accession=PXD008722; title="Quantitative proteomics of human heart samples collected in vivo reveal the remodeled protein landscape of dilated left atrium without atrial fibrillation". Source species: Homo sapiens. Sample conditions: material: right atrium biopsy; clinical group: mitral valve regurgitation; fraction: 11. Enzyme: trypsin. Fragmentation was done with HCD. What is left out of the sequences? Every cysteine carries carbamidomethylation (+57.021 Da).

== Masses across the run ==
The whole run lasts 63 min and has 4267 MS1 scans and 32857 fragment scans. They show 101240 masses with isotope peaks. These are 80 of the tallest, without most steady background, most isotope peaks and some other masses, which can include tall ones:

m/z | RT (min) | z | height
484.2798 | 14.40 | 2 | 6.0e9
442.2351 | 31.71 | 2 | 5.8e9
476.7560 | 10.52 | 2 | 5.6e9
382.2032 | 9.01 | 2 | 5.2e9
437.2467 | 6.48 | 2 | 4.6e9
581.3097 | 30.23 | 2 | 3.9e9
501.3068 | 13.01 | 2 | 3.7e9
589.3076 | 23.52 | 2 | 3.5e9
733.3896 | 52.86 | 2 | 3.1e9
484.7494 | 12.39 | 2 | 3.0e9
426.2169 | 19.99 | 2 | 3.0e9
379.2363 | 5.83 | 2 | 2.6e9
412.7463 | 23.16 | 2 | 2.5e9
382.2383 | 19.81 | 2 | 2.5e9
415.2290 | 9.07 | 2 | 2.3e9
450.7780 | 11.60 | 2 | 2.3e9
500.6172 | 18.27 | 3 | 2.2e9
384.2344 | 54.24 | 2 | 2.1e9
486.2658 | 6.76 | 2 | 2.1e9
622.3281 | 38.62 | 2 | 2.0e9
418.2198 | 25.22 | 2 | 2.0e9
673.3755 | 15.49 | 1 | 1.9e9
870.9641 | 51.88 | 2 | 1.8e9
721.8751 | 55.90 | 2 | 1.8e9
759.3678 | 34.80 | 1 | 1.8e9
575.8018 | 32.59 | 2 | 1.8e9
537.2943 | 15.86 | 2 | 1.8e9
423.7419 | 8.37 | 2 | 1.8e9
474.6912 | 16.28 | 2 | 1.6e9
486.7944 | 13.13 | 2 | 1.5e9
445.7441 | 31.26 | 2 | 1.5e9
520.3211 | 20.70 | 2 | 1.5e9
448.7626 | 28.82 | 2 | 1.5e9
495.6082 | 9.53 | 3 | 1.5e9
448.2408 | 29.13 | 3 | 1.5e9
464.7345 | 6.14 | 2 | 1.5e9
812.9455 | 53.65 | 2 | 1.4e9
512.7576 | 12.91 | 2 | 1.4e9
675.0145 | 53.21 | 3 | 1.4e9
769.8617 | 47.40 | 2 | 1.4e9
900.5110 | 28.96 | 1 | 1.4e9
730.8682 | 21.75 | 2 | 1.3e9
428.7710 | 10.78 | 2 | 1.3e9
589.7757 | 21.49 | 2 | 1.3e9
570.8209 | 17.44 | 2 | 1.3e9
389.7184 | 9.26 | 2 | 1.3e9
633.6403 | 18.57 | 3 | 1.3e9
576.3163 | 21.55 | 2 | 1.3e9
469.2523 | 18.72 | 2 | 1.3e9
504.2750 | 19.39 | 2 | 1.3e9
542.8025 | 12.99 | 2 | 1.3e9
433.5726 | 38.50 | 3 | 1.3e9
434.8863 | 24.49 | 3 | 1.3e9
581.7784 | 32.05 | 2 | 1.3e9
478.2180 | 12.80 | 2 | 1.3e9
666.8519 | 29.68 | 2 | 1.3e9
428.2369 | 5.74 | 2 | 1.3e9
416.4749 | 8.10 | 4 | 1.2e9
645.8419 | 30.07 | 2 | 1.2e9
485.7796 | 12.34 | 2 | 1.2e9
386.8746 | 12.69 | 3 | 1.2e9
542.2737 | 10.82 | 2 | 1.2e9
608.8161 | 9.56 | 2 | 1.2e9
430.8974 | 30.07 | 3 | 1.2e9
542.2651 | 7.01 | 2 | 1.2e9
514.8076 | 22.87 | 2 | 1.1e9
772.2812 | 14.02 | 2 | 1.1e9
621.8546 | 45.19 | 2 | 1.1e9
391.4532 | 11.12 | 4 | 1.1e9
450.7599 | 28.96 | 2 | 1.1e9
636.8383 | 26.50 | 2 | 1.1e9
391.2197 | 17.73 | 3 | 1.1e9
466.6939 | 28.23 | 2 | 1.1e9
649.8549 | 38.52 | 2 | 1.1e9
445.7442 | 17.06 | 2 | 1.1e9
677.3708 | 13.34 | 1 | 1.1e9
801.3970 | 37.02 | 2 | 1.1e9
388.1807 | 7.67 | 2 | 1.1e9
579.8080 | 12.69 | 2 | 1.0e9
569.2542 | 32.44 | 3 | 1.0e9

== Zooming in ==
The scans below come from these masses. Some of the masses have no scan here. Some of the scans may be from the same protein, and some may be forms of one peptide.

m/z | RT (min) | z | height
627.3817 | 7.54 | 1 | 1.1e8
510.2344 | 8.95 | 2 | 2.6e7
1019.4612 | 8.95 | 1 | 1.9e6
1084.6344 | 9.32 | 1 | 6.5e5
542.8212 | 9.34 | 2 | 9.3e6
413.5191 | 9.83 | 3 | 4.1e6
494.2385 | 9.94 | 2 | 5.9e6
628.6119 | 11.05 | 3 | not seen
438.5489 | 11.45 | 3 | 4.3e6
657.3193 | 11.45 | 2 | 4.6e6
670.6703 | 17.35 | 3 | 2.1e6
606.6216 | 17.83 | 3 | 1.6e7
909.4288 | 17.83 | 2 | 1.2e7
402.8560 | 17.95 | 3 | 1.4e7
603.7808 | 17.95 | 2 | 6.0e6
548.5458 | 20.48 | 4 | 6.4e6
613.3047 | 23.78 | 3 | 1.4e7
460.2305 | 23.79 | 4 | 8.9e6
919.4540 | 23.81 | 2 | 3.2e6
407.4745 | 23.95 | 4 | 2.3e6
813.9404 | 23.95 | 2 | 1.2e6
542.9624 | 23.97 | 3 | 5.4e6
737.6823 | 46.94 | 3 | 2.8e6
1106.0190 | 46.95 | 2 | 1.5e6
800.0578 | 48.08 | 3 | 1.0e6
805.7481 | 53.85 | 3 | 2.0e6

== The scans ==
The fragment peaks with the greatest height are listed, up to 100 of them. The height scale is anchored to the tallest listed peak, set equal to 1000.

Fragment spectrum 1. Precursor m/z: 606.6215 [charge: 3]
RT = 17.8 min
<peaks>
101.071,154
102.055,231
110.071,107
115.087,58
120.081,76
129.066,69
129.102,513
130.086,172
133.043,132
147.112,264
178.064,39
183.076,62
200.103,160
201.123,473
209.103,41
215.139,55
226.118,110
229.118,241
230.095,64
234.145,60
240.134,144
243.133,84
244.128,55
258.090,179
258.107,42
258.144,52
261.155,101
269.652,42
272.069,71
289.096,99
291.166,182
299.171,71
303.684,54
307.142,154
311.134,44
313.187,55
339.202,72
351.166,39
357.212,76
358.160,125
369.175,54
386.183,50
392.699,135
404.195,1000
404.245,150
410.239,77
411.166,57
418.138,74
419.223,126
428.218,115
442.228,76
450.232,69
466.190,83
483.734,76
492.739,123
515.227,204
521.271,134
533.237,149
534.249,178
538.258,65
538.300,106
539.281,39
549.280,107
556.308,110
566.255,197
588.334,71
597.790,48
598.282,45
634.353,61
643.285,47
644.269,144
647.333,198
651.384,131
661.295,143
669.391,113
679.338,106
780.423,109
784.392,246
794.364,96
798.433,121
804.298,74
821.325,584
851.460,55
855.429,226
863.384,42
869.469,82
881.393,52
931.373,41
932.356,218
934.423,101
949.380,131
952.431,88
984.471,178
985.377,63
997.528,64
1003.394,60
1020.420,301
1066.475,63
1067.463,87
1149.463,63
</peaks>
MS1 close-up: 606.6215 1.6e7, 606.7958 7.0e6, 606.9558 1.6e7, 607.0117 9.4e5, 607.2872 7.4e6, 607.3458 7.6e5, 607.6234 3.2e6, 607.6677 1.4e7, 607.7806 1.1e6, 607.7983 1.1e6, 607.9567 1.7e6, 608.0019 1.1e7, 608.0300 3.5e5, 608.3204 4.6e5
Peak annotations: 101.071 (Imm-Q); 102.055 (a1); 129.102 (y1-H2O); 130.086 (y1-NH3); 133.043 (Imm-C(cam)); 147.112 (y1); 200.103 (internal AQ); 215.139 (internal LE-CO); 230.095 (internal PC-CO); 240.134 (b2-H2O); 243.133 (internal LE); 258.090 (internal PC); 258.107 (internal QE); 258.144 (b2); 269.652 (b5-H2O 2+); 289.096 (internal QC); 299.171 (internal VAQ); 307.142 (y2); 313.187 (internal AQL); 339.202 (b3-H2O); 357.212 (b3); 386.183 (y3-H2O); 404.195 (y3); 410.239 (b4-H2O); 411.166 (y6 2+); 418.138 (internal CQE); 442.228 (internal AQLE); 466.190 (y7-H2O 2+); 515.227 (y4-H2O); 533.237 (y4); 538.300 (b5-H2O); 539.281 (b5-NH3); 556.308 (b5); 643.285 (y5-H2O); 644.269 (y5-NH3); 651.384 (b6-H2O); 661.295 (y5); 669.391 (b6); 780.423 (b7-H2O); 798.433 (b7); 804.298 (y6-NH3); 821.325 (y6); 851.460 (b8-H2O); 869.469 (b8); 931.373 (y7-H2O); 932.356 (y7-NH3); 949.380 (y7); 997.528 (b9); 1003.394 (y8-NH3); 1020.420 (y8); 1149.463 (y9)
Possible peptides:
#1 EKVAQLEAQCQEPCK - 0.99
Source protein: Fibrinogen gamma chain (FGG, P02679)
Probable co-eluting peptide: DLEAHIDSANK [z=2] - 229.118 (b2); 261.155 (y2); 358.160 (b3); 419.223 (y4); 534.249 (y5); 566.255 (b5); 647.333 (y6); 679.338 (b6); 784.392 (y7); 794.364 (b7); 855.429 (y8); 881.393 (b8); 952.431 (b9); 984.471 (y9); 1066.475 (b10)

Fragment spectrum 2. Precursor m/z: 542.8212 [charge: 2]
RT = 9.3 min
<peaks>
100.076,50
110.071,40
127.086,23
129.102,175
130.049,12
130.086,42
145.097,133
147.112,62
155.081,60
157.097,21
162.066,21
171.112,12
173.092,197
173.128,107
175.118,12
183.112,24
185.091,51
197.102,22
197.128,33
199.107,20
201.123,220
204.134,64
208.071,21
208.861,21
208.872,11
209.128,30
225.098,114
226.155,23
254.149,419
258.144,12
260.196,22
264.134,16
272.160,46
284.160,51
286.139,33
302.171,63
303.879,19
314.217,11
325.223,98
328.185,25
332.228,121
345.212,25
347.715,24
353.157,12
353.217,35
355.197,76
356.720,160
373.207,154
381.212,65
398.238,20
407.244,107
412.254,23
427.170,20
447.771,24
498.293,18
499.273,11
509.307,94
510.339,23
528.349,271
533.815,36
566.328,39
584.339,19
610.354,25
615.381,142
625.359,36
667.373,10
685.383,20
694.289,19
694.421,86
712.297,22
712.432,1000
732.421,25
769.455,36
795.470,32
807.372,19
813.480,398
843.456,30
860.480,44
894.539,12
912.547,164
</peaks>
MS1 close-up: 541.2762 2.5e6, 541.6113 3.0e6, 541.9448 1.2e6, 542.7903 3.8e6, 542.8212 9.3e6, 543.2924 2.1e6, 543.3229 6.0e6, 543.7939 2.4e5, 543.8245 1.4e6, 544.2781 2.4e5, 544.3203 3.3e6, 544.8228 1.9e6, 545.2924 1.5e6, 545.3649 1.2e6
Peak annotations: 129.102 (y1-H2O); 130.086 (y1-NH3); 145.097 (a2); 147.112 (y1); 155.081 (b2-H2O); 157.097 (internal PS-CO); 171.112 (internal TP-CO); 173.092 (b2); 173.128 (internal TV-CO); 183.112 (internal TV-H2O); 185.091 (internal PS); 197.128 (internal PV); 199.107 (internal TP); 201.123 (internal TV); 204.134 (y2); 254.149 (b3-H2O); 272.160 (b3); 284.160 (internal SPV); 286.139 (internal TPS); 302.171 (internal TVT); 314.217 (y3-H2O); 325.223 (internal PVK); 332.228 (y3); 345.212 (a4); 347.715 (y7-H2O 2+); 355.197 (b4-H2O); 356.720 (y7 2+); 373.207 (b4); 381.212 (internal PSPV); 398.238 (y8-H2O 2+); 407.244 (y8 2+); 412.254 (internal SPVK); 447.771 (y9-H2O 2+); 498.293 (y10-H2O 2+); 509.307 (internal PSPVK); 528.349 (y5); 533.815 (prec-H2O 2+); 566.328 (internal PSPVKG); 615.381 (y6); 694.421 (y7-H2O); 712.432 (y7); 795.470 (y8-H2O); 813.480 (y8); 894.539 (y9-H2O); 912.547 (y9)
Possible peptides:
#1 ATVTPSPVKGK - 0.99
Source protein: Nuclear ubiquitous casein and cyclin-dependent kinase substrate 1 (NUCKS1, Q9H1E3)

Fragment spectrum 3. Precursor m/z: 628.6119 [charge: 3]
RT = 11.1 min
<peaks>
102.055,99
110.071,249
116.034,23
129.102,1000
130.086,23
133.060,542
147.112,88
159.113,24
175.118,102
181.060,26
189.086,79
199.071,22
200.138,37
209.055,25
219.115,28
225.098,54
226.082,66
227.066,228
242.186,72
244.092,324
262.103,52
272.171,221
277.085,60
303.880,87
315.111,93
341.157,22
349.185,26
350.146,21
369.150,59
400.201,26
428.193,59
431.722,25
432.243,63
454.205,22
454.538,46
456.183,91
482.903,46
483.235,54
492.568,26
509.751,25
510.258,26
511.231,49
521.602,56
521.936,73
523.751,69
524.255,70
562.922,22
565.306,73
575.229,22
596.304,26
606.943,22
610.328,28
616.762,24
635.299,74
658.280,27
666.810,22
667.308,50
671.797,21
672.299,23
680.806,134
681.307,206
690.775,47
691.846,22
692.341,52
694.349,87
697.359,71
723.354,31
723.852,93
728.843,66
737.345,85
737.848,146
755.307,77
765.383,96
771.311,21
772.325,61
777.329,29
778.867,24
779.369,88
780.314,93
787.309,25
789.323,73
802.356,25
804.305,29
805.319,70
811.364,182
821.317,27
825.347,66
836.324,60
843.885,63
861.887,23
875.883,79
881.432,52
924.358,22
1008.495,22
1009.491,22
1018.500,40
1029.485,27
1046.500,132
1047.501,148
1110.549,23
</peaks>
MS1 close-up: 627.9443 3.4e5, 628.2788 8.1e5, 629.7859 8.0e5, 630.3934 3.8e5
Peak annotations: 102.055 (Imm-E); 110.071 (Imm-H); 116.034 (y1-NH3); 133.060 (y1); 242.186 (b2); 244.092 (y2-H2O); 262.103 (y2); 315.111 (internal PGC); 349.185 (b7 2+); 350.146 (internal PDH); 369.150 (internal GSSH); 428.193 (internal PGCL); 523.751 (b10 2+); 524.255 (b10 2+ 13C); 575.229 (internal PGCLM[Oxidation]); 610.328 (b6); 671.797 (b13-H2O 2+); 672.299 (b13-NH3 2+); 680.806 (b13 2+); 681.307 (b13 2+ 13C); 697.359 (b7); 737.345 (b14 2+); 737.848 (b14 2+ 13C); 772.325 (y7-CH4SO); 802.356 (b15-NH3 2+); 836.324 (y7); 1018.500 (a10); 1046.500 (b10); 1047.501 (b10 13C)
Possible peptides:
#1 LKGSSHSPDHPGCLM[Oxidation]EN selected as M+2 - 0.98
Source protein: Snurportin-1 (SNUPN, O95149)

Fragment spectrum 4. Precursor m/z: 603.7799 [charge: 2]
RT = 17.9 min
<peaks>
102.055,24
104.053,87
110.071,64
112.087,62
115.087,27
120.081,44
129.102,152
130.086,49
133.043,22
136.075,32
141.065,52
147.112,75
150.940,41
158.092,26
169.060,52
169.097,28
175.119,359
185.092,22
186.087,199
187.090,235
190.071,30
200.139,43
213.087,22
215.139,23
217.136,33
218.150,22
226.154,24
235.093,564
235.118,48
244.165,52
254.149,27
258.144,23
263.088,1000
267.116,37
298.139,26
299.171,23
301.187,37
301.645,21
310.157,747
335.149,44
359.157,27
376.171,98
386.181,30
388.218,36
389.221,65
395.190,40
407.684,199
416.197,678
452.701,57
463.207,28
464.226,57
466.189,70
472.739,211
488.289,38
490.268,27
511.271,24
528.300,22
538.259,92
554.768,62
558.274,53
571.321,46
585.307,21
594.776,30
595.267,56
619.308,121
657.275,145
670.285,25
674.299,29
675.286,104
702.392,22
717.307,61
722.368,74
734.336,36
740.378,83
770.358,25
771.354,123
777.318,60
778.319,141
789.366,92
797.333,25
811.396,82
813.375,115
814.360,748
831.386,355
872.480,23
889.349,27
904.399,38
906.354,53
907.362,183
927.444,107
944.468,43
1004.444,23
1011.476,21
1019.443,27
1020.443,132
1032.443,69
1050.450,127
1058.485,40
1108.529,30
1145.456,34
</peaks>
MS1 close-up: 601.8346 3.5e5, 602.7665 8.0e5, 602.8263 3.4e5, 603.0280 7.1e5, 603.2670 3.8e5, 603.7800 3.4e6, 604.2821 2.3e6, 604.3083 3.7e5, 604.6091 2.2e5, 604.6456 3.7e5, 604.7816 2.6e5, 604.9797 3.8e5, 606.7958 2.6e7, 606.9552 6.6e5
Peak annotations: 104.053 (Imm-M); 112.087 (Imm-R-NH3); 133.043 (Imm-C(cam)); 158.092 (y1-NH3); 175.119 (y1); 185.092 (internal PD-CO); 213.087 (internal PD); 235.093 (a2); 263.088 (b2); 301.645 (y4-NH3 2+); 310.157 (y4 2+); 359.157 (y5-NH3 2+); 376.171 (b3); 407.684 (y6-NH3 2+); 416.197 (y6 2+); 464.226 (y7-NH3 2+); 472.739 (y7 2+); 538.259 (y8 2+); 594.776 (prec-H2O 2+); 595.267 (prec-NH3 2+); 619.308 (y4); 657.275 (internal PDCQR); 717.307 (y5-NH3); 734.336 (y5); 813.375 (y6-H2O); 814.360 (y6-NH3); 831.386 (y6); 927.444 (y7-NH3); 944.468 (y7); 1004.444 (a8); 1032.443 (b8); 1058.485 (y8-NH3)
Possible peptides:
#1 MMIPDCQRR - 0.99
Source protein: Tubulin-specific chaperone A (TBCA, O75347)

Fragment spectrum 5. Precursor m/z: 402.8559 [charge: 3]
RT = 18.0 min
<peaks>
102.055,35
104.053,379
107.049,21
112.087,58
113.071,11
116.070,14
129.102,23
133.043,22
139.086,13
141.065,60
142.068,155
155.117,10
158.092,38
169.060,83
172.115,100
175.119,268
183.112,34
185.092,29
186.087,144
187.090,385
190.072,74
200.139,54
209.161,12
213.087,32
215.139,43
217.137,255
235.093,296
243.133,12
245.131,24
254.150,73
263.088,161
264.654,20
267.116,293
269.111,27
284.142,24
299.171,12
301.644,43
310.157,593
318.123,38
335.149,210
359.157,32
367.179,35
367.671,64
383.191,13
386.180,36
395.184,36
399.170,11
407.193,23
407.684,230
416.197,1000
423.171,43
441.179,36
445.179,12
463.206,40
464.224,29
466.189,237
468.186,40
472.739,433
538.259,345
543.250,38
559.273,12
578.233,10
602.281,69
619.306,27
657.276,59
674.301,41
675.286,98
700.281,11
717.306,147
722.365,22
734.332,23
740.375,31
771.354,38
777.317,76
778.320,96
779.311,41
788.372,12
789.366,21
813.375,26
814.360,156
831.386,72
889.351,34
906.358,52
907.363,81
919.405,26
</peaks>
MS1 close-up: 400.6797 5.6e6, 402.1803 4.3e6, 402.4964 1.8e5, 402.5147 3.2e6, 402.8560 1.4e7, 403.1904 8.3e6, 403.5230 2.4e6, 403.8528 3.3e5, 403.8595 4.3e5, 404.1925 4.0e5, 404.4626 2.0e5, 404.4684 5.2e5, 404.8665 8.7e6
Same neutral mass as scan 4, at another charge and at about the same time. Recurring here: that scan's y1, y4, y4 2+, y5, y6, y6 2+, y7 2+ and y8 2+.
Peak annotations: 104.053 (Imm-M); 112.087 (Imm-R-NH3); 133.043 (Imm-C(cam)); 158.092 (y1-NH3); 175.119 (y1); 185.092 (internal PD-CO); 213.087 (internal PD); 217.137 (internal MI-CO); 235.093 (a2); 245.131 (internal MI); 263.088 (b2); 301.644 (y4-NH3 2+); 310.157 (y4 2+); 359.157 (y5-NH3 2+); 367.671 (y5 2+); 407.193 (y6-H2O 2+); 407.684 (y6-NH3 2+); 416.197 (y6 2+); 464.224 (y7-NH3 2+); 472.739 (y7 2+); 538.259 (y8 2+); 602.281 (y4-NH3); 619.306 (y4); 657.276 (internal PDCQR); 717.306 (y5-NH3); 734.332 (y5); 813.375 (y6-H2O); 814.360 (y6-NH3); 831.386 (y6)
Possible peptides:
#1 MMIPDCQRR - 0.99
Source protein: Tubulin-specific chaperone A (TBCA, O75347)

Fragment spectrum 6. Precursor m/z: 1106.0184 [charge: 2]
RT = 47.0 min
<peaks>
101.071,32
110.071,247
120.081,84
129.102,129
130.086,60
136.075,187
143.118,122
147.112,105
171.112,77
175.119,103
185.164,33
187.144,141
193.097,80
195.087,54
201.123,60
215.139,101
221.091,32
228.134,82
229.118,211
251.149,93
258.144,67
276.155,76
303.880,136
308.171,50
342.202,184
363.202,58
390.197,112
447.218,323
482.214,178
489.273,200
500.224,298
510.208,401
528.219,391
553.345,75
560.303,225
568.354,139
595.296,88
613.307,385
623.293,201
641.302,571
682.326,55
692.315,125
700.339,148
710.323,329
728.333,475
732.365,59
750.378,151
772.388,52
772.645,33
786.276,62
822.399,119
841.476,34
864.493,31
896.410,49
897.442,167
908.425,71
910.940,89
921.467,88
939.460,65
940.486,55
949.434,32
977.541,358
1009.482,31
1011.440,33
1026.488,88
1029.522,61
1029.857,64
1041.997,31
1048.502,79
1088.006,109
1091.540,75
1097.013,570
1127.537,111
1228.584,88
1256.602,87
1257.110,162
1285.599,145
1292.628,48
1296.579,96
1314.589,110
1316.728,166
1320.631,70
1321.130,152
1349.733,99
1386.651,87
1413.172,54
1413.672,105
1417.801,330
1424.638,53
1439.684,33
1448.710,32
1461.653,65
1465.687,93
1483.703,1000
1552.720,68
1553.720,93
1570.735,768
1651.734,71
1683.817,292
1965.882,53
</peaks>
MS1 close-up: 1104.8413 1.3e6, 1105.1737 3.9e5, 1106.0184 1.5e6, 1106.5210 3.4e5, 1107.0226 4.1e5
Peak annotations: 110.071 (Imm-H); 120.081 (Imm-F); 129.102 (y1-H2O); 130.086 (y1-NH3); 143.118 (internal LG-CO); 147.112 (y1); 171.112 (internal LG); 195.087 (internal GH); 201.123 (internal LS); 251.149 (internal HL); 258.144 (y2-H2O); 276.155 (y2); 308.171 (internal GHL); 390.197 (y3); 447.218 (y4); 500.224 (a5); 510.208 (b5-H2O); 528.219 (b5); 560.303 (y5); 613.307 (a6); 623.293 (b6-H2O); 641.302 (b6); 700.339 (a7); 710.323 (b7-H2O); 728.333 (b7); 732.365 (y6-H2O); 750.378 (y6); 897.442 (y7); 908.425 (b9-H2O); 910.940 (y16 2+); 939.460 (y17 2+); 1026.488 (y8); 1097.013 (prec-H2O 2+); 1127.537 (y9); 1228.584 (y10); 1285.599 (y11); 1296.579 (b13-H2O); 1314.589 (b13); 1386.651 (y12); 1461.653 (b14); 1465.687 (y13-H2O); 1483.703 (y13); 1552.720 (y14-H2O); 1553.720 (y14-NH3); 1570.735 (y14); 1651.734 (b15); 1683.817 (y15)
Possible peptides:
#1 EGFGHLSPTGTTEFW[Trp->Kynurenin]LGNEK - 0.90
Source protein: Fibrinogen gamma chain (FGG, P02679)

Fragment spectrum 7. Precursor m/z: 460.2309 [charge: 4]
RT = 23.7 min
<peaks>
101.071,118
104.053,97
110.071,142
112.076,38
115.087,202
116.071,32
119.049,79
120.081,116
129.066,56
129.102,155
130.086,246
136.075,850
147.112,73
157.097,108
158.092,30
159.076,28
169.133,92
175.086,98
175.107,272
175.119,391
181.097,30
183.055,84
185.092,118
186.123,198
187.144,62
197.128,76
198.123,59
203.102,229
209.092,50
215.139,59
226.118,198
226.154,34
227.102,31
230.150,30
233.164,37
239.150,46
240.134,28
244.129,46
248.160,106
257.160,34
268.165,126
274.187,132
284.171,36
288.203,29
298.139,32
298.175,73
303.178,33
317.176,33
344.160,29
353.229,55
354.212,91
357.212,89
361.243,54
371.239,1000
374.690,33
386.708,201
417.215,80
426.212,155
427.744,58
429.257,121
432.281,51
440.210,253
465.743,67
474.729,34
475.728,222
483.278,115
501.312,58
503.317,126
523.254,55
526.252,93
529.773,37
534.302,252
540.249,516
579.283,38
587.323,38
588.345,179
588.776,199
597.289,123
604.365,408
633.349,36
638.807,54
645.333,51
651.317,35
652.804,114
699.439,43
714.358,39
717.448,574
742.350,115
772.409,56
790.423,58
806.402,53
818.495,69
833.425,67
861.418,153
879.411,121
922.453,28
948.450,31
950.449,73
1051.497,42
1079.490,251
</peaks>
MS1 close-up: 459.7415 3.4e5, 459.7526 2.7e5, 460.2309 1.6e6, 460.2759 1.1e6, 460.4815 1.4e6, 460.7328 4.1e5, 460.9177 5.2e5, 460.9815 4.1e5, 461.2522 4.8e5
Peak annotations: 101.071 (Imm-Q); 104.053 (Imm-M); 110.071 (Imm-H); 136.075 (Imm-Y); 158.092 (y1-NH3); 169.133 (internal PV-CO); 175.119 (y1); 186.123 (y3 2+); 197.128 (internal PV); 198.123 (internal PQ-CO); 209.092 (internal EP-H2O); 226.118 (internal PQ); 227.102 (internal EP); 257.160 (y2-NH3); 274.187 (y2); 298.139 (internal AEP); 353.229 (y3-H2O); 354.212 (y3-NH3); 371.239 (y3); 440.210 (b7 2+); 475.728 (b8 2+); 534.302 (y4); 540.249 (b9 2+); 588.776 (b10 2+); 645.333 (y5-NH3); 652.804 (b11 2+); 714.358 (a6); 742.350 (b6); 879.411 (b7); 922.453 (a8); 950.449 (b8); 1051.497 (a9); 1079.490 (b9)
Possible peptides:
#1 MDERPIHAEPQYPVR - 0.99
Source protein: Cadherin-2 (CDH2, P19022)

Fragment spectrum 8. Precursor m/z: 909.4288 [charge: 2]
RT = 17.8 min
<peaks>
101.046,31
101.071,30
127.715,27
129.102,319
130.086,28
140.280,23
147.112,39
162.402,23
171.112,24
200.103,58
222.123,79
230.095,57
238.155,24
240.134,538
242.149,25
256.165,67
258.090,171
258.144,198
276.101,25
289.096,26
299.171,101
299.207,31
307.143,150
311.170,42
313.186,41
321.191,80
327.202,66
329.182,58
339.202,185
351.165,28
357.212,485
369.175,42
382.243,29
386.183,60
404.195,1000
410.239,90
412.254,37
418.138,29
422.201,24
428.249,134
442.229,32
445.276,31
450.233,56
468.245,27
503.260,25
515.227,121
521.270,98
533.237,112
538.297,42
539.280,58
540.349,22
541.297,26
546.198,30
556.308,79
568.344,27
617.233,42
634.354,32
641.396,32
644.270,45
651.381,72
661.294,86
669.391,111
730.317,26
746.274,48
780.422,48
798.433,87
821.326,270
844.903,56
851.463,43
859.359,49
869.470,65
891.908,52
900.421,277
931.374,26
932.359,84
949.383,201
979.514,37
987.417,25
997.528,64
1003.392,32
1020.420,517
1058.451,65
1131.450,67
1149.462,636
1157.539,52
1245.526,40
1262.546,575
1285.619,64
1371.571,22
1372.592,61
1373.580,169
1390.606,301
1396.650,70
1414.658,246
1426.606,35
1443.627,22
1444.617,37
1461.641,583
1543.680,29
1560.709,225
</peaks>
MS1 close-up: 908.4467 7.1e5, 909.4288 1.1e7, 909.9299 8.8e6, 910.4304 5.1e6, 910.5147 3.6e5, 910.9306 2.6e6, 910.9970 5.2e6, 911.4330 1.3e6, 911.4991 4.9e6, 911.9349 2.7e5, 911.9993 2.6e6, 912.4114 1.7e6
The same neutral mass as scan 1, at another charge and at about the same time. Shared peaks include that scan's y2, y3, y4, y5, y6, y7, y8 and y9.
Peak annotations: 101.071 (Imm-Q); 129.102 (y1-H2O); 130.086 (y1-NH3); 147.112 (y1); 171.112 (internal VA); 200.103 (internal AQ); 230.095 (internal PC-CO); 240.134 (b2-H2O); 242.149 (internal QL); 258.090 (internal PC); 258.144 (b2); 289.096 (internal QC); 299.171 (internal VAQ); 299.207 (internal KVA); 307.143 (y2); 313.186 (internal AQL); 339.202 (b3-H2O); 357.212 (b3); 386.183 (y3-H2O); 404.195 (y3); 410.239 (b4-H2O); 412.254 (internal VAQL); 418.138 (internal CQE); 428.249 (b4); 442.229 (internal AQLE); 515.227 (y4-H2O); 533.237 (y4); 538.297 (b5-H2O); 539.280 (b5-NH3); 546.198 (internal QCQE); 556.308 (b5); 641.396 (a6); 644.270 (y5-NH3); 651.381 (b6-H2O); 661.294 (y5); 669.391 (b6); 780.422 (b7-H2O); 798.433 (b7); 821.326 (y6); 844.903 (y14 2+); 851.463 (b8-H2O); 869.470 (b8); 900.421 (prec-H2O 2+); 931.374 (y7-H2O); 932.359 (y7-NH3); 949.383 (y7); 979.514 (b9-H2O); 997.528 (b9); 1003.392 (y8-NH3); 1020.420 (y8); 1131.450 (y9-H2O); 1149.462 (y9); 1245.526 (y10-NH3); 1262.546 (y10); 1285.619 (b11); 1372.592 (y11-H2O); 1373.580 (y11-NH3); 1390.606 (y11); 1396.650 (b12-H2O); 1414.658 (b12); 1443.627 (y12-H2O); 1444.617 (y12-NH3); 1461.641 (y12); 1543.680 (y13-NH3); 1560.709 (y13)
Possible peptides:
#1 EKVAQLEAQCQEPCK - 0.99
Source protein: Fibrinogen gamma chain (FGG, P02679)

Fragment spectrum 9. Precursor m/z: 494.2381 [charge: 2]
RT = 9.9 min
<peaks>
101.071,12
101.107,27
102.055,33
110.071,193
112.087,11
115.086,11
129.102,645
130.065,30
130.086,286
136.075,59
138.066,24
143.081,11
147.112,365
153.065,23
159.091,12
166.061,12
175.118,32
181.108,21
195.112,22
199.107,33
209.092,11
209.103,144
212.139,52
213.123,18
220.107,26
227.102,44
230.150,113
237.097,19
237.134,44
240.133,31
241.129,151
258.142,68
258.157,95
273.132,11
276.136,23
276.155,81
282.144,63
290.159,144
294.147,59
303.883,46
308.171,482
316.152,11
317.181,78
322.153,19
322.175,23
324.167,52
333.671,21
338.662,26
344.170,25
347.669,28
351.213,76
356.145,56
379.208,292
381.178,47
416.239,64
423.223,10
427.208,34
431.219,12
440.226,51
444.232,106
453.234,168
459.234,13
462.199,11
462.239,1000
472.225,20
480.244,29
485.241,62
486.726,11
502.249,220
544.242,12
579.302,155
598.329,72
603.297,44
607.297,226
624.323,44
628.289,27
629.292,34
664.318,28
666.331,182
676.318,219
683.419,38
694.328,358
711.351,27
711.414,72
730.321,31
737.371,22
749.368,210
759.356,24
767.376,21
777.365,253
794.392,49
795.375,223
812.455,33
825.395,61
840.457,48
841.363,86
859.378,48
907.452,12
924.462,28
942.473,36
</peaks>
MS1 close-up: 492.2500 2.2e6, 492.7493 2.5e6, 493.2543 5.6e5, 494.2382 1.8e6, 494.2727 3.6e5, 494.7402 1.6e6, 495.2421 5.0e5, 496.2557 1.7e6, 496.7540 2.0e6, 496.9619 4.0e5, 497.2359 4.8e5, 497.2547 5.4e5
Peak annotations: 101.107 (Imm-K); 112.087 (Imm-R-NH3); 129.102 (y1-H2O); 130.086 (y1-NH3); 136.075 (Imm-Y); 147.112 (y1); 159.091 (Imm-W); 230.150 (y2-CH4SO); 241.129 (b2-NH3); 258.157 (b2); 276.136 (y2-H2O); 294.147 (y2); 317.181 (y3-CH4SO); 338.662 (b5-H2O 2+); 347.669 (b5 2+); 381.178 (y3); 416.239 (a3); 427.208 (b3-NH3); 444.232 (b3); 462.239 (prec-CH4SO 2+); 480.244 (y4-CH4SO); 544.242 (y4); 579.302 (a4); 607.297 (b4); 666.331 (a5); 676.318 (b5-H2O); 694.328 (b5); 730.321 (y5); 777.365 (b6-CH4SO); 841.363 (b6)
Possible peptides:
#1 TRWYSM[Oxidation]K - 0.99
Source protein: Fibrinogen gamma chain (FGG, P02679)

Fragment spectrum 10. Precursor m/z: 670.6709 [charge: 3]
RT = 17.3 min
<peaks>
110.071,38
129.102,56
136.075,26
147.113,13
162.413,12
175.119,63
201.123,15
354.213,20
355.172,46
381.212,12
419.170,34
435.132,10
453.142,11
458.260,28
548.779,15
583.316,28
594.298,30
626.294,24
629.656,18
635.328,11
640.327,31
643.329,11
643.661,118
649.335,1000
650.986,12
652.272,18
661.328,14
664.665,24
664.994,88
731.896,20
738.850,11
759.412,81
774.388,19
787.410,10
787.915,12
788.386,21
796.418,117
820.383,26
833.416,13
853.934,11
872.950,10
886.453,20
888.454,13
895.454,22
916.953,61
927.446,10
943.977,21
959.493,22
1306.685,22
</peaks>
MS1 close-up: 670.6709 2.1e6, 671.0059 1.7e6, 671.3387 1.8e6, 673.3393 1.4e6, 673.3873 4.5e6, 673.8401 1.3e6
Against scan 7, the neutral mass is about 172.10 Da heavier. The peaks in common include scan 7's y1. Shifted by that mass, divided by the ion's charge: scan 7's b9 2+ to 626.294 (b10 2+ here), b11 2+ to 738.850 (b12 2+ here).
Peak annotations: 110.071 (Imm-H); 136.075 (Imm-Y); 175.119 (y1); 354.213 (y3-NH3); 355.172 (b3-CH4SO); 419.170 (b3); 548.779 (y9 2+); 626.294 (b10 2+); 649.335 (prec-CH4SO 3+); 664.665 (prec-H2O 3+); 664.994 (prec-NH3 3+); 731.896 (y12 2+); 738.850 (b12 2+); 759.412 (y6); 787.410 (y13-H2O 2+); 787.915 (y13-H2O 2+ 13C); 796.418 (y13 2+); 820.383 (b13 2+); 853.934 (y14 2+); 888.454 (y7); 895.454 (y15-CH4SO 2+); 927.446 (y15 2+); 959.493 (y8); 1306.685 (y11)
Possible peptides:
#1 RM[Oxidation]DERPIHAEPQYPVR - 0.99
Source protein: Cadherin-2 (CDH2, P19022)

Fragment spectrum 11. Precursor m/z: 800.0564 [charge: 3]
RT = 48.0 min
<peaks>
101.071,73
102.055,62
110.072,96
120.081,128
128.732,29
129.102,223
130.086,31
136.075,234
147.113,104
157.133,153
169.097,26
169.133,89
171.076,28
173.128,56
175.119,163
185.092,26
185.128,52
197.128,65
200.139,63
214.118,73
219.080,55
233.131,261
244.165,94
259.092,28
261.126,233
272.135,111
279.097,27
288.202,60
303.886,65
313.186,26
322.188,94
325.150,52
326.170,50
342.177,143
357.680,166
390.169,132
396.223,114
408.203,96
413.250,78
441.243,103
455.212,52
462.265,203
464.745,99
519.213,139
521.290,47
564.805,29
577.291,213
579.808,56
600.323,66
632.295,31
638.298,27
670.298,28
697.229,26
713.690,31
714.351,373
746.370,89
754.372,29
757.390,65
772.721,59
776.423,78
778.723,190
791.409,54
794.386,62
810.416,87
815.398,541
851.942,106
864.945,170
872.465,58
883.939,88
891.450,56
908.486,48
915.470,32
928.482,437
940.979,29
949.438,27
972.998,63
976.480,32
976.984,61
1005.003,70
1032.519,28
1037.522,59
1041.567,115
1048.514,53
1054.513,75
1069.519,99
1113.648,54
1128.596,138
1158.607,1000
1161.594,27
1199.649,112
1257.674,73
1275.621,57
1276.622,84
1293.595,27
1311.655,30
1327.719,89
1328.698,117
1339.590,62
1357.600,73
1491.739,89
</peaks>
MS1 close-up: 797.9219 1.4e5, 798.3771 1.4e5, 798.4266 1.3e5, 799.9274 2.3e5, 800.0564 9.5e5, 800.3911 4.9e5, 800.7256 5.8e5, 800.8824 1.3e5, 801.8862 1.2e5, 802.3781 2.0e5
Peak annotations: 102.055 (Imm-E); 110.072 (Imm-H); 136.075 (Imm-Y); 175.119 (y1); 197.128 (b2-CH4SO); 233.131 (a2); 259.092 (internal EE); 261.126 (b2); 288.202 (y2); 326.170 (b3-CH4SO); 357.680 (y6 2+); 390.169 (b3); 408.203 (y7 2+); 455.212 (b4-CH4SO); 462.265 (y4); 464.745 (y8 2+); 519.213 (b4); 521.290 (y9 2+); 564.805 (y10 2+); 577.291 (y5); 600.323 (y11 2+); 632.295 (b5); 670.298 (b11-H2O 2+); 714.351 (y6); 746.370 (y13 2+); 778.723 (prec-CH4SO 3+); 794.386 (prec-NH3 3+); 810.416 (y14 2+); 815.398 (y7); 851.942 (y15-CH4SO 2+); 883.939 (y15 2+); 928.482 (y8); 972.998 (y17-CH4SO 2+); 1005.003 (y17 2+); 1037.522 (y18-CH4SO 2+); 1041.567 (y9); 1069.519 (y18 2+); 1128.596 (y10); 1293.595 (b11-CH4SO); 1311.655 (y12-NH3); 1339.590 (b11-H2O); 1357.600 (b11); 1491.739 (y13)
Possible peptides:
#1 M[Oxidation]LEEIM[Oxidation]KYEASILTHDSSIR - 0.99
Source protein: Fibrinogen gamma chain (FGG, P02679)

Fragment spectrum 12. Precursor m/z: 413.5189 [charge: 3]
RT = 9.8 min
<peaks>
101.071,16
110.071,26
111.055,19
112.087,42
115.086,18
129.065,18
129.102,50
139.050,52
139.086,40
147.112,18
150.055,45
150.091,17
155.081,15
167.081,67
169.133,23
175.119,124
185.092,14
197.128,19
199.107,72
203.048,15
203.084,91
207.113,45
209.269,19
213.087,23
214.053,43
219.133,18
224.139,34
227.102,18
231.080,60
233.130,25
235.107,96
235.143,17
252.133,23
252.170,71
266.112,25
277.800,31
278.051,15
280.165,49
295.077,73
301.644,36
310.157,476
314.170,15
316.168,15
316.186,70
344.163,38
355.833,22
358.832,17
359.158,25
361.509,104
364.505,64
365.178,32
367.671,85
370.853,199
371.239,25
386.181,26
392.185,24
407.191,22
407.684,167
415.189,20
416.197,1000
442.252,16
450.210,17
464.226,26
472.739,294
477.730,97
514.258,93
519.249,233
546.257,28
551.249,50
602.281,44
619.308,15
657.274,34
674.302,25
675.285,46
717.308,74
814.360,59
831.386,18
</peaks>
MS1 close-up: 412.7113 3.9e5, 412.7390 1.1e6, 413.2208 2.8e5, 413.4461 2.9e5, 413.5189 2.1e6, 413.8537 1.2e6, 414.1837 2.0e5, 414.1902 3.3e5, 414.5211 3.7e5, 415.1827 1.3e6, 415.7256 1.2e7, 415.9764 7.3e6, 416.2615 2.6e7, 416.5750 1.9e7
Compared with scan 5, this peptide measures about 31.99 Da heavier. Shared peaks include that scan's y1, y4, y4 2+, y5 2+, y6, y6 2+ and y7 2+. Shifted by that mass: scan 5's b2 to 295.077.
Peak annotations: 101.071 (Imm-Q); 112.087 (Imm-R-NH3); 175.119 (y1); 185.092 (internal PD-CO); 213.087 (internal PD); 231.080 (b2-CH4SO); 277.800 (y6 3+); 295.077 (b2); 301.644 (y4-NH3 2+); 310.157 (y4 2+); 344.163 (b3-CH4SO); 359.158 (y5-NH3 2+); 364.505 (y8 3+); 367.671 (y5 2+); 392.185 (prec-CH4SO 3+); 407.191 (y6-H2O 2+); 407.684 (y6-NH3 2+); 416.197 (y6 2+); 442.252 (y3-NH3); 464.226 (y7-NH3 2+); 472.739 (y7 2+); 514.258 (y8-CH4SO 2+); 546.257 (y8 2+); 602.281 (y4-NH3); 619.308 (y4); 657.274 (internal PDCQR); 717.308 (y5-NH3); 814.360 (y6-NH3); 831.386 (y6)
Possible peptides:
#1 M[Oxidation]M[Oxidation]IPDCQRR - 0.99
Source protein: Tubulin-specific chaperone A (TBCA, O75347)

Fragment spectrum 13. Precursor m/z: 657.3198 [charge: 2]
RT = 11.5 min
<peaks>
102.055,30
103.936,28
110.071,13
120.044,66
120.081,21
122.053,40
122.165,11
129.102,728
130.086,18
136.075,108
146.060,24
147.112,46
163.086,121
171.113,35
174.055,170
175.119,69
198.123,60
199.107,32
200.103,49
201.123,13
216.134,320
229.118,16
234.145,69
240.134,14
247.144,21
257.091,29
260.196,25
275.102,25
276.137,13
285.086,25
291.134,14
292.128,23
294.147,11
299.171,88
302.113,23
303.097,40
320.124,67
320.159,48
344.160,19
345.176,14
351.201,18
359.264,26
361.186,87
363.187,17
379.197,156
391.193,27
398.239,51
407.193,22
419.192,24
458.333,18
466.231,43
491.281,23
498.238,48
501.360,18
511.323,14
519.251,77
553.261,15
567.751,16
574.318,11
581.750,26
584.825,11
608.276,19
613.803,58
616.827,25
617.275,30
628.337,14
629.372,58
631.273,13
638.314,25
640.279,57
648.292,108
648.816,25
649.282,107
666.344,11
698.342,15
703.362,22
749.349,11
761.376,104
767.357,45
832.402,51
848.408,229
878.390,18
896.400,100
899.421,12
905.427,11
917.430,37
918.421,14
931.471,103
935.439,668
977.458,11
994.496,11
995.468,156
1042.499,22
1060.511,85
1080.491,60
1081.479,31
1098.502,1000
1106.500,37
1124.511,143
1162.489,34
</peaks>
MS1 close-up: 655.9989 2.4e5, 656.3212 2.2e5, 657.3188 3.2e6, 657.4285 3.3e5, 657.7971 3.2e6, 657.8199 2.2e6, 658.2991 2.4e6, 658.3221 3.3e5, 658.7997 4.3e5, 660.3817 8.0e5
Peak annotations: 102.055 (Imm-E); 136.075 (Imm-Y); 175.119 (y1); 198.123 (b2-H2O); 199.107 (b2-NH3); 201.123 (internal SL); 216.134 (b2); 351.201 (a3); 361.186 (b3-H2O); 379.197 (b3); 391.193 (y3); 466.231 (b4); 519.251 (y4); 553.261 (b5); 613.803 (y10 2+); 648.292 (y5); 666.344 (b6); 761.376 (y6); 848.408 (y7); 905.427 (b8-H2O); 917.430 (y8-H2O); 918.421 (y8-NH3); 935.439 (y8); 1080.491 (y9-H2O); 1081.479 (y9-NH3); 1098.502 (y9)
Possible peptides:
#1 SKYSSLEQSER - 0.99
Source protein: Snurportin-1 (SNUPN, O95149)

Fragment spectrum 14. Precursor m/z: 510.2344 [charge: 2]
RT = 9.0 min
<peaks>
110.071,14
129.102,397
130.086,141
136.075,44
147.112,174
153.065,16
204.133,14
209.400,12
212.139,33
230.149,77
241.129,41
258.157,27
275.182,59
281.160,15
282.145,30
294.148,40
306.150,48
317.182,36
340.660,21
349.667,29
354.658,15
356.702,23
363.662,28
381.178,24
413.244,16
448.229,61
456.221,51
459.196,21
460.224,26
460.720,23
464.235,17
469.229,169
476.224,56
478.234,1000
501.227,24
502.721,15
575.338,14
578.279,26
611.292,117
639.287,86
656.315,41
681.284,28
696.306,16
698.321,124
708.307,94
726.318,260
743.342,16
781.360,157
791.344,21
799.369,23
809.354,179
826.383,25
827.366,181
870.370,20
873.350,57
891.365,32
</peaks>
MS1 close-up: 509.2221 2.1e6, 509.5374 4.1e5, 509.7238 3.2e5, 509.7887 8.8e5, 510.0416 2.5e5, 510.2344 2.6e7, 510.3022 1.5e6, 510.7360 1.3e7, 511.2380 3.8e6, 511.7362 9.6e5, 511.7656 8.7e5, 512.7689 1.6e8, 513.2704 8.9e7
Compared with scan 9, the neutral mass is about 31.99 Da heavier. Shared peaks include scan 9's b2, y1, y2 and y3. Shifted by that mass, divided by the ion's charge: scan 9's b3 to 476.224, b4 to 639.287, b5 to 726.318, b5 2+ to 363.662, b6 to 873.350.
Peak annotations: 129.102 (y1-H2O); 130.086 (y1-NH3); 136.075 (Imm-Y); 147.112 (y1); 230.149 (y2-CH4SO); 241.129 (b2-NH3); 258.157 (b2); 294.148 (y2); 317.182 (y3-CH4SO); 354.658 (b5-H2O 2+); 363.662 (b5 2+); 381.178 (y3); 448.229 (a3); 459.196 (b3-NH3); 476.224 (b3); 478.234 (prec-CH4SO 2+); 501.227 (prec-H2O 2+); 611.292 (a4); 639.287 (b4); 698.321 (a5); 708.307 (b5-H2O); 726.318 (b5); 809.354 (b6-CH4SO); 873.350 (b6)
Possible peptides:
#1 TRW[Dioxidation]YSM[Oxidation]K - 0.90
Source protein: Fibrinogen gamma chain (FGG, P02679)

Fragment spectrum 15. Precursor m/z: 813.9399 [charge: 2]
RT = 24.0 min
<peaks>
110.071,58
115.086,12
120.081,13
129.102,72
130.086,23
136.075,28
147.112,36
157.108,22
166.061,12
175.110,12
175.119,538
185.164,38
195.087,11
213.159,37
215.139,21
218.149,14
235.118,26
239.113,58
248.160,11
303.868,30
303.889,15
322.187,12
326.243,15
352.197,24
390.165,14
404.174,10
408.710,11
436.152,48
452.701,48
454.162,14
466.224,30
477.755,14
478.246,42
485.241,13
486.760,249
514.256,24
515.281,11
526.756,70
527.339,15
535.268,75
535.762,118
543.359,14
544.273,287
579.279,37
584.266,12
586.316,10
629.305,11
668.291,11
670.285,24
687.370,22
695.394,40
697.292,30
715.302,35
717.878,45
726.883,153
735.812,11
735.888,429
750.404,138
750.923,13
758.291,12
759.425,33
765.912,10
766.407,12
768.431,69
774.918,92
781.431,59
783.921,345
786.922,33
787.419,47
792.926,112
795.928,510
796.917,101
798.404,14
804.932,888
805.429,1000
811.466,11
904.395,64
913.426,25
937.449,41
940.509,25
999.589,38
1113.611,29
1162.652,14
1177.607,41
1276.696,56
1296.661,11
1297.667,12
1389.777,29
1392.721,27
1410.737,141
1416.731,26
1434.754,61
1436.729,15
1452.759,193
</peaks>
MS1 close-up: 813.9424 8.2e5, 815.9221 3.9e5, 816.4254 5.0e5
Peak annotations: 157.108 (y1-H2O); 175.119 (y1); 185.164 (a2); 213.159 (b2); 326.243 (b3); 408.710 (y6 2+); 477.755 (y7-H2O 2+); 478.246 (y7-NH3 2+); 486.760 (y7 2+); 527.339 (y4); 535.268 (y8-H2O 2+); 535.762 (y8-NH3 2+); 544.273 (y8 2+); 687.370 (y5); 717.878 (b12-H2O 2+); 726.883 (b12 2+); 798.404 (y6-H2O); 804.932 (prec-H2O 2+); 805.429 (prec-NH3 2+); 811.466 (b7); 940.509 (b8); 1296.661 (b11); 1297.667 (b11 13C); 1434.754 (b12-H2O); 1452.759 (b12)
Possible peptides:
#1 IVLVDDRECPVRR - 0.99
Source protein: Phosphoribosylformylglycinamidine synthase (PFAS, O15067)

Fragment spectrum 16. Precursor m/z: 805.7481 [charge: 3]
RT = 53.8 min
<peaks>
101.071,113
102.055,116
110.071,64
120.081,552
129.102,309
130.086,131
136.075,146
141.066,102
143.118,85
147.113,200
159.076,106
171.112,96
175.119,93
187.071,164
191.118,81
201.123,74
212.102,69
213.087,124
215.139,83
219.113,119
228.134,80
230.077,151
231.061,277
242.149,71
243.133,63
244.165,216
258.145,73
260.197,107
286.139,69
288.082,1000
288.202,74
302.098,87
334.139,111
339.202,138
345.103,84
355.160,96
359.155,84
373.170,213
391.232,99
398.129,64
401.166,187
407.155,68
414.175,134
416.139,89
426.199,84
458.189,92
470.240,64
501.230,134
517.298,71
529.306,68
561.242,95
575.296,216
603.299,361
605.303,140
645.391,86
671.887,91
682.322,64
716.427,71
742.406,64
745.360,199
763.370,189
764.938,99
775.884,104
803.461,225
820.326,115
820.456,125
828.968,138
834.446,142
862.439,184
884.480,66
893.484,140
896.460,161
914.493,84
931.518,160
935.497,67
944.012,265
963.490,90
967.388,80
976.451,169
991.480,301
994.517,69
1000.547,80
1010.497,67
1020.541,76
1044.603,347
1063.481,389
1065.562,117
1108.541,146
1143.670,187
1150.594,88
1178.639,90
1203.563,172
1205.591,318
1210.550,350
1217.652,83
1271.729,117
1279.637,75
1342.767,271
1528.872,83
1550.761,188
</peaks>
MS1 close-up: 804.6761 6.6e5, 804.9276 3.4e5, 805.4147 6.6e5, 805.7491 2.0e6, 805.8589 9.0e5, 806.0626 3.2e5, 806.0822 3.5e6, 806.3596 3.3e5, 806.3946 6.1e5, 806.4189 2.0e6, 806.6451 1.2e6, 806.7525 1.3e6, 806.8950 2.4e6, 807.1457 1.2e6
Peak annotations: 101.071 (Imm-Q); 102.055 (Imm-E); 129.102 (y1-H2O); 130.086 (y1-NH3); 147.113 (y1); 159.076 (a2); 187.071 (b2); 228.134 (internal GGL); 230.077 (internal DGG); 258.145 (internal SVA); 260.197 (y2); 288.082 (internal DDG); 302.098 (b3); 345.103 (internal DDGG); 359.155 (internal TEQ); 398.129 (b5-H2O); 416.139 (b5); 517.298 (y4); 645.391 (y5); 671.887 (y12 2+); 716.427 (y6); 764.938 (y14 2+); 803.461 (y7); 820.456 (y15-NH3 2+); 828.968 (y15 2+); 884.480 (y16-H2O 2+); 893.484 (y16 2+); 914.493 (y8-NH3); 931.518 (y8); 935.497 (y17-NH3 2+); 944.012 (y17 2+); 1000.547 (y18 2+); 1020.541 (y19-NH3 2+); 1044.603 (y9); 1143.670 (y10); 1271.729 (y11); 1342.767 (y12); 1528.872 (y14)
Possible peptides:
#1 ADDGGLTEQSVAQVLQSAKEQIK - 0.99
Source protein: Coatomer subunit zeta-2 (COPZ2, Q9P299)
Probable co-eluting peptide: RYLGDASVEPDPLQMPTFPPDYGFPERK [z=4] - 529.306 (y4); 605.303 (b5); 763.370 (b7); 862.439 (b8); 896.460 (y7); 991.480 (b9); 1108.541 (y9); 1203.563 (b11); 1205.591 (y10); 1550.761 (y13)

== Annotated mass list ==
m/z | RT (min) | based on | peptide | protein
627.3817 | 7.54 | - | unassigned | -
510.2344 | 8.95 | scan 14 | TRW[Dioxidation]YSM[Oxidation]K | FGG
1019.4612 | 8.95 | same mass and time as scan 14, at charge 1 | TRW[Dioxidation]YSM[Oxidation]K | FGG
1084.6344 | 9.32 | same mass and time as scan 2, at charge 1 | ATVTPSPVKGK | NUCKS1
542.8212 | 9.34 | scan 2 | ATVTPSPVKGK | NUCKS1
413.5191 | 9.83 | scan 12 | M[Oxidation]M[Oxidation]IPDCQRR | TBCA
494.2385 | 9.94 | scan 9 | TRWYSM[Oxidation]K | FGG
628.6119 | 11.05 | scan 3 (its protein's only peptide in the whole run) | LKGSSHSPDHPGCLM[Oxidation]EN selected as M+2 | SNUPN (rests on one peptide)
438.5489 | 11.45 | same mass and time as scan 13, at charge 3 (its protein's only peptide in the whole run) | SKYSSLEQSER | SNUPN (rests on one peptide)
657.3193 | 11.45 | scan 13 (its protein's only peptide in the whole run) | SKYSSLEQSER | SNUPN (rests on one peptide)
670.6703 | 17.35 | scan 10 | RM[Oxidation]DERPIHAEPQYPVR | CDH2
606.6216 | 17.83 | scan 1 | EKVAQLEAQCQEPCK | FGG
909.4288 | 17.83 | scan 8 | EKVAQLEAQCQEPCK | FGG
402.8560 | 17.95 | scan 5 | MMIPDCQRR | TBCA
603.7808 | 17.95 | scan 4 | MMIPDCQRR | TBCA
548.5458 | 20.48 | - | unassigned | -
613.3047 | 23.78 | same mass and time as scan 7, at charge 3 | MDERPIHAEPQYPVR | CDH2
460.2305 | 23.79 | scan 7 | MDERPIHAEPQYPVR | CDH2
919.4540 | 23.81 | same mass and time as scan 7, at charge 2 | MDERPIHAEPQYPVR | CDH2
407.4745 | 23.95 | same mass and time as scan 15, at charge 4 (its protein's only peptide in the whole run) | IVLVDDRECPVRR | PFAS (rests on one peptide)
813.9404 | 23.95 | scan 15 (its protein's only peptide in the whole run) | IVLVDDRECPVRR | PFAS (rests on one peptide)
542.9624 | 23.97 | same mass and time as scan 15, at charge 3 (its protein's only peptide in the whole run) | IVLVDDRECPVRR | PFAS (rests on one peptide)
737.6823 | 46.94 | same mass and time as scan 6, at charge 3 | EGFGHLSPTGTTEFW[Trp->Kynurenin]LGNEK | FGG
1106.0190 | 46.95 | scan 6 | EGFGHLSPTGTTEFW[Trp->Kynurenin]LGNEK | FGG
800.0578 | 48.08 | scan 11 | M[Oxidation]LEEIM[Oxidation]KYEASILTHDSSIR | FGG
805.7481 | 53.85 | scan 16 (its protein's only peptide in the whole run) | ADDGGLTEQSVAQVLQSAKEQIK | COPZ2 (rests on one peptide)

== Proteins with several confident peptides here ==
- Scans 1, 6, 8, 9, 11 and 14: 4 peptides of Fibrinogen gamma chain (FGG, P02679). These scans cover residues 115-134, 152-166, 239-258 and 400-406 of its 453 residues.
- Scans 3 and 13: 2 peptides of Snurportin-1 (SNUPN, O95149). These scans cover residues 33-43 and 344-360 of its 360 residues.
- Scans 7 and 10: 2 peptides of Cadherin-2 (CDH2, P19022). These scans cover residues 808-823 of its 906 residues.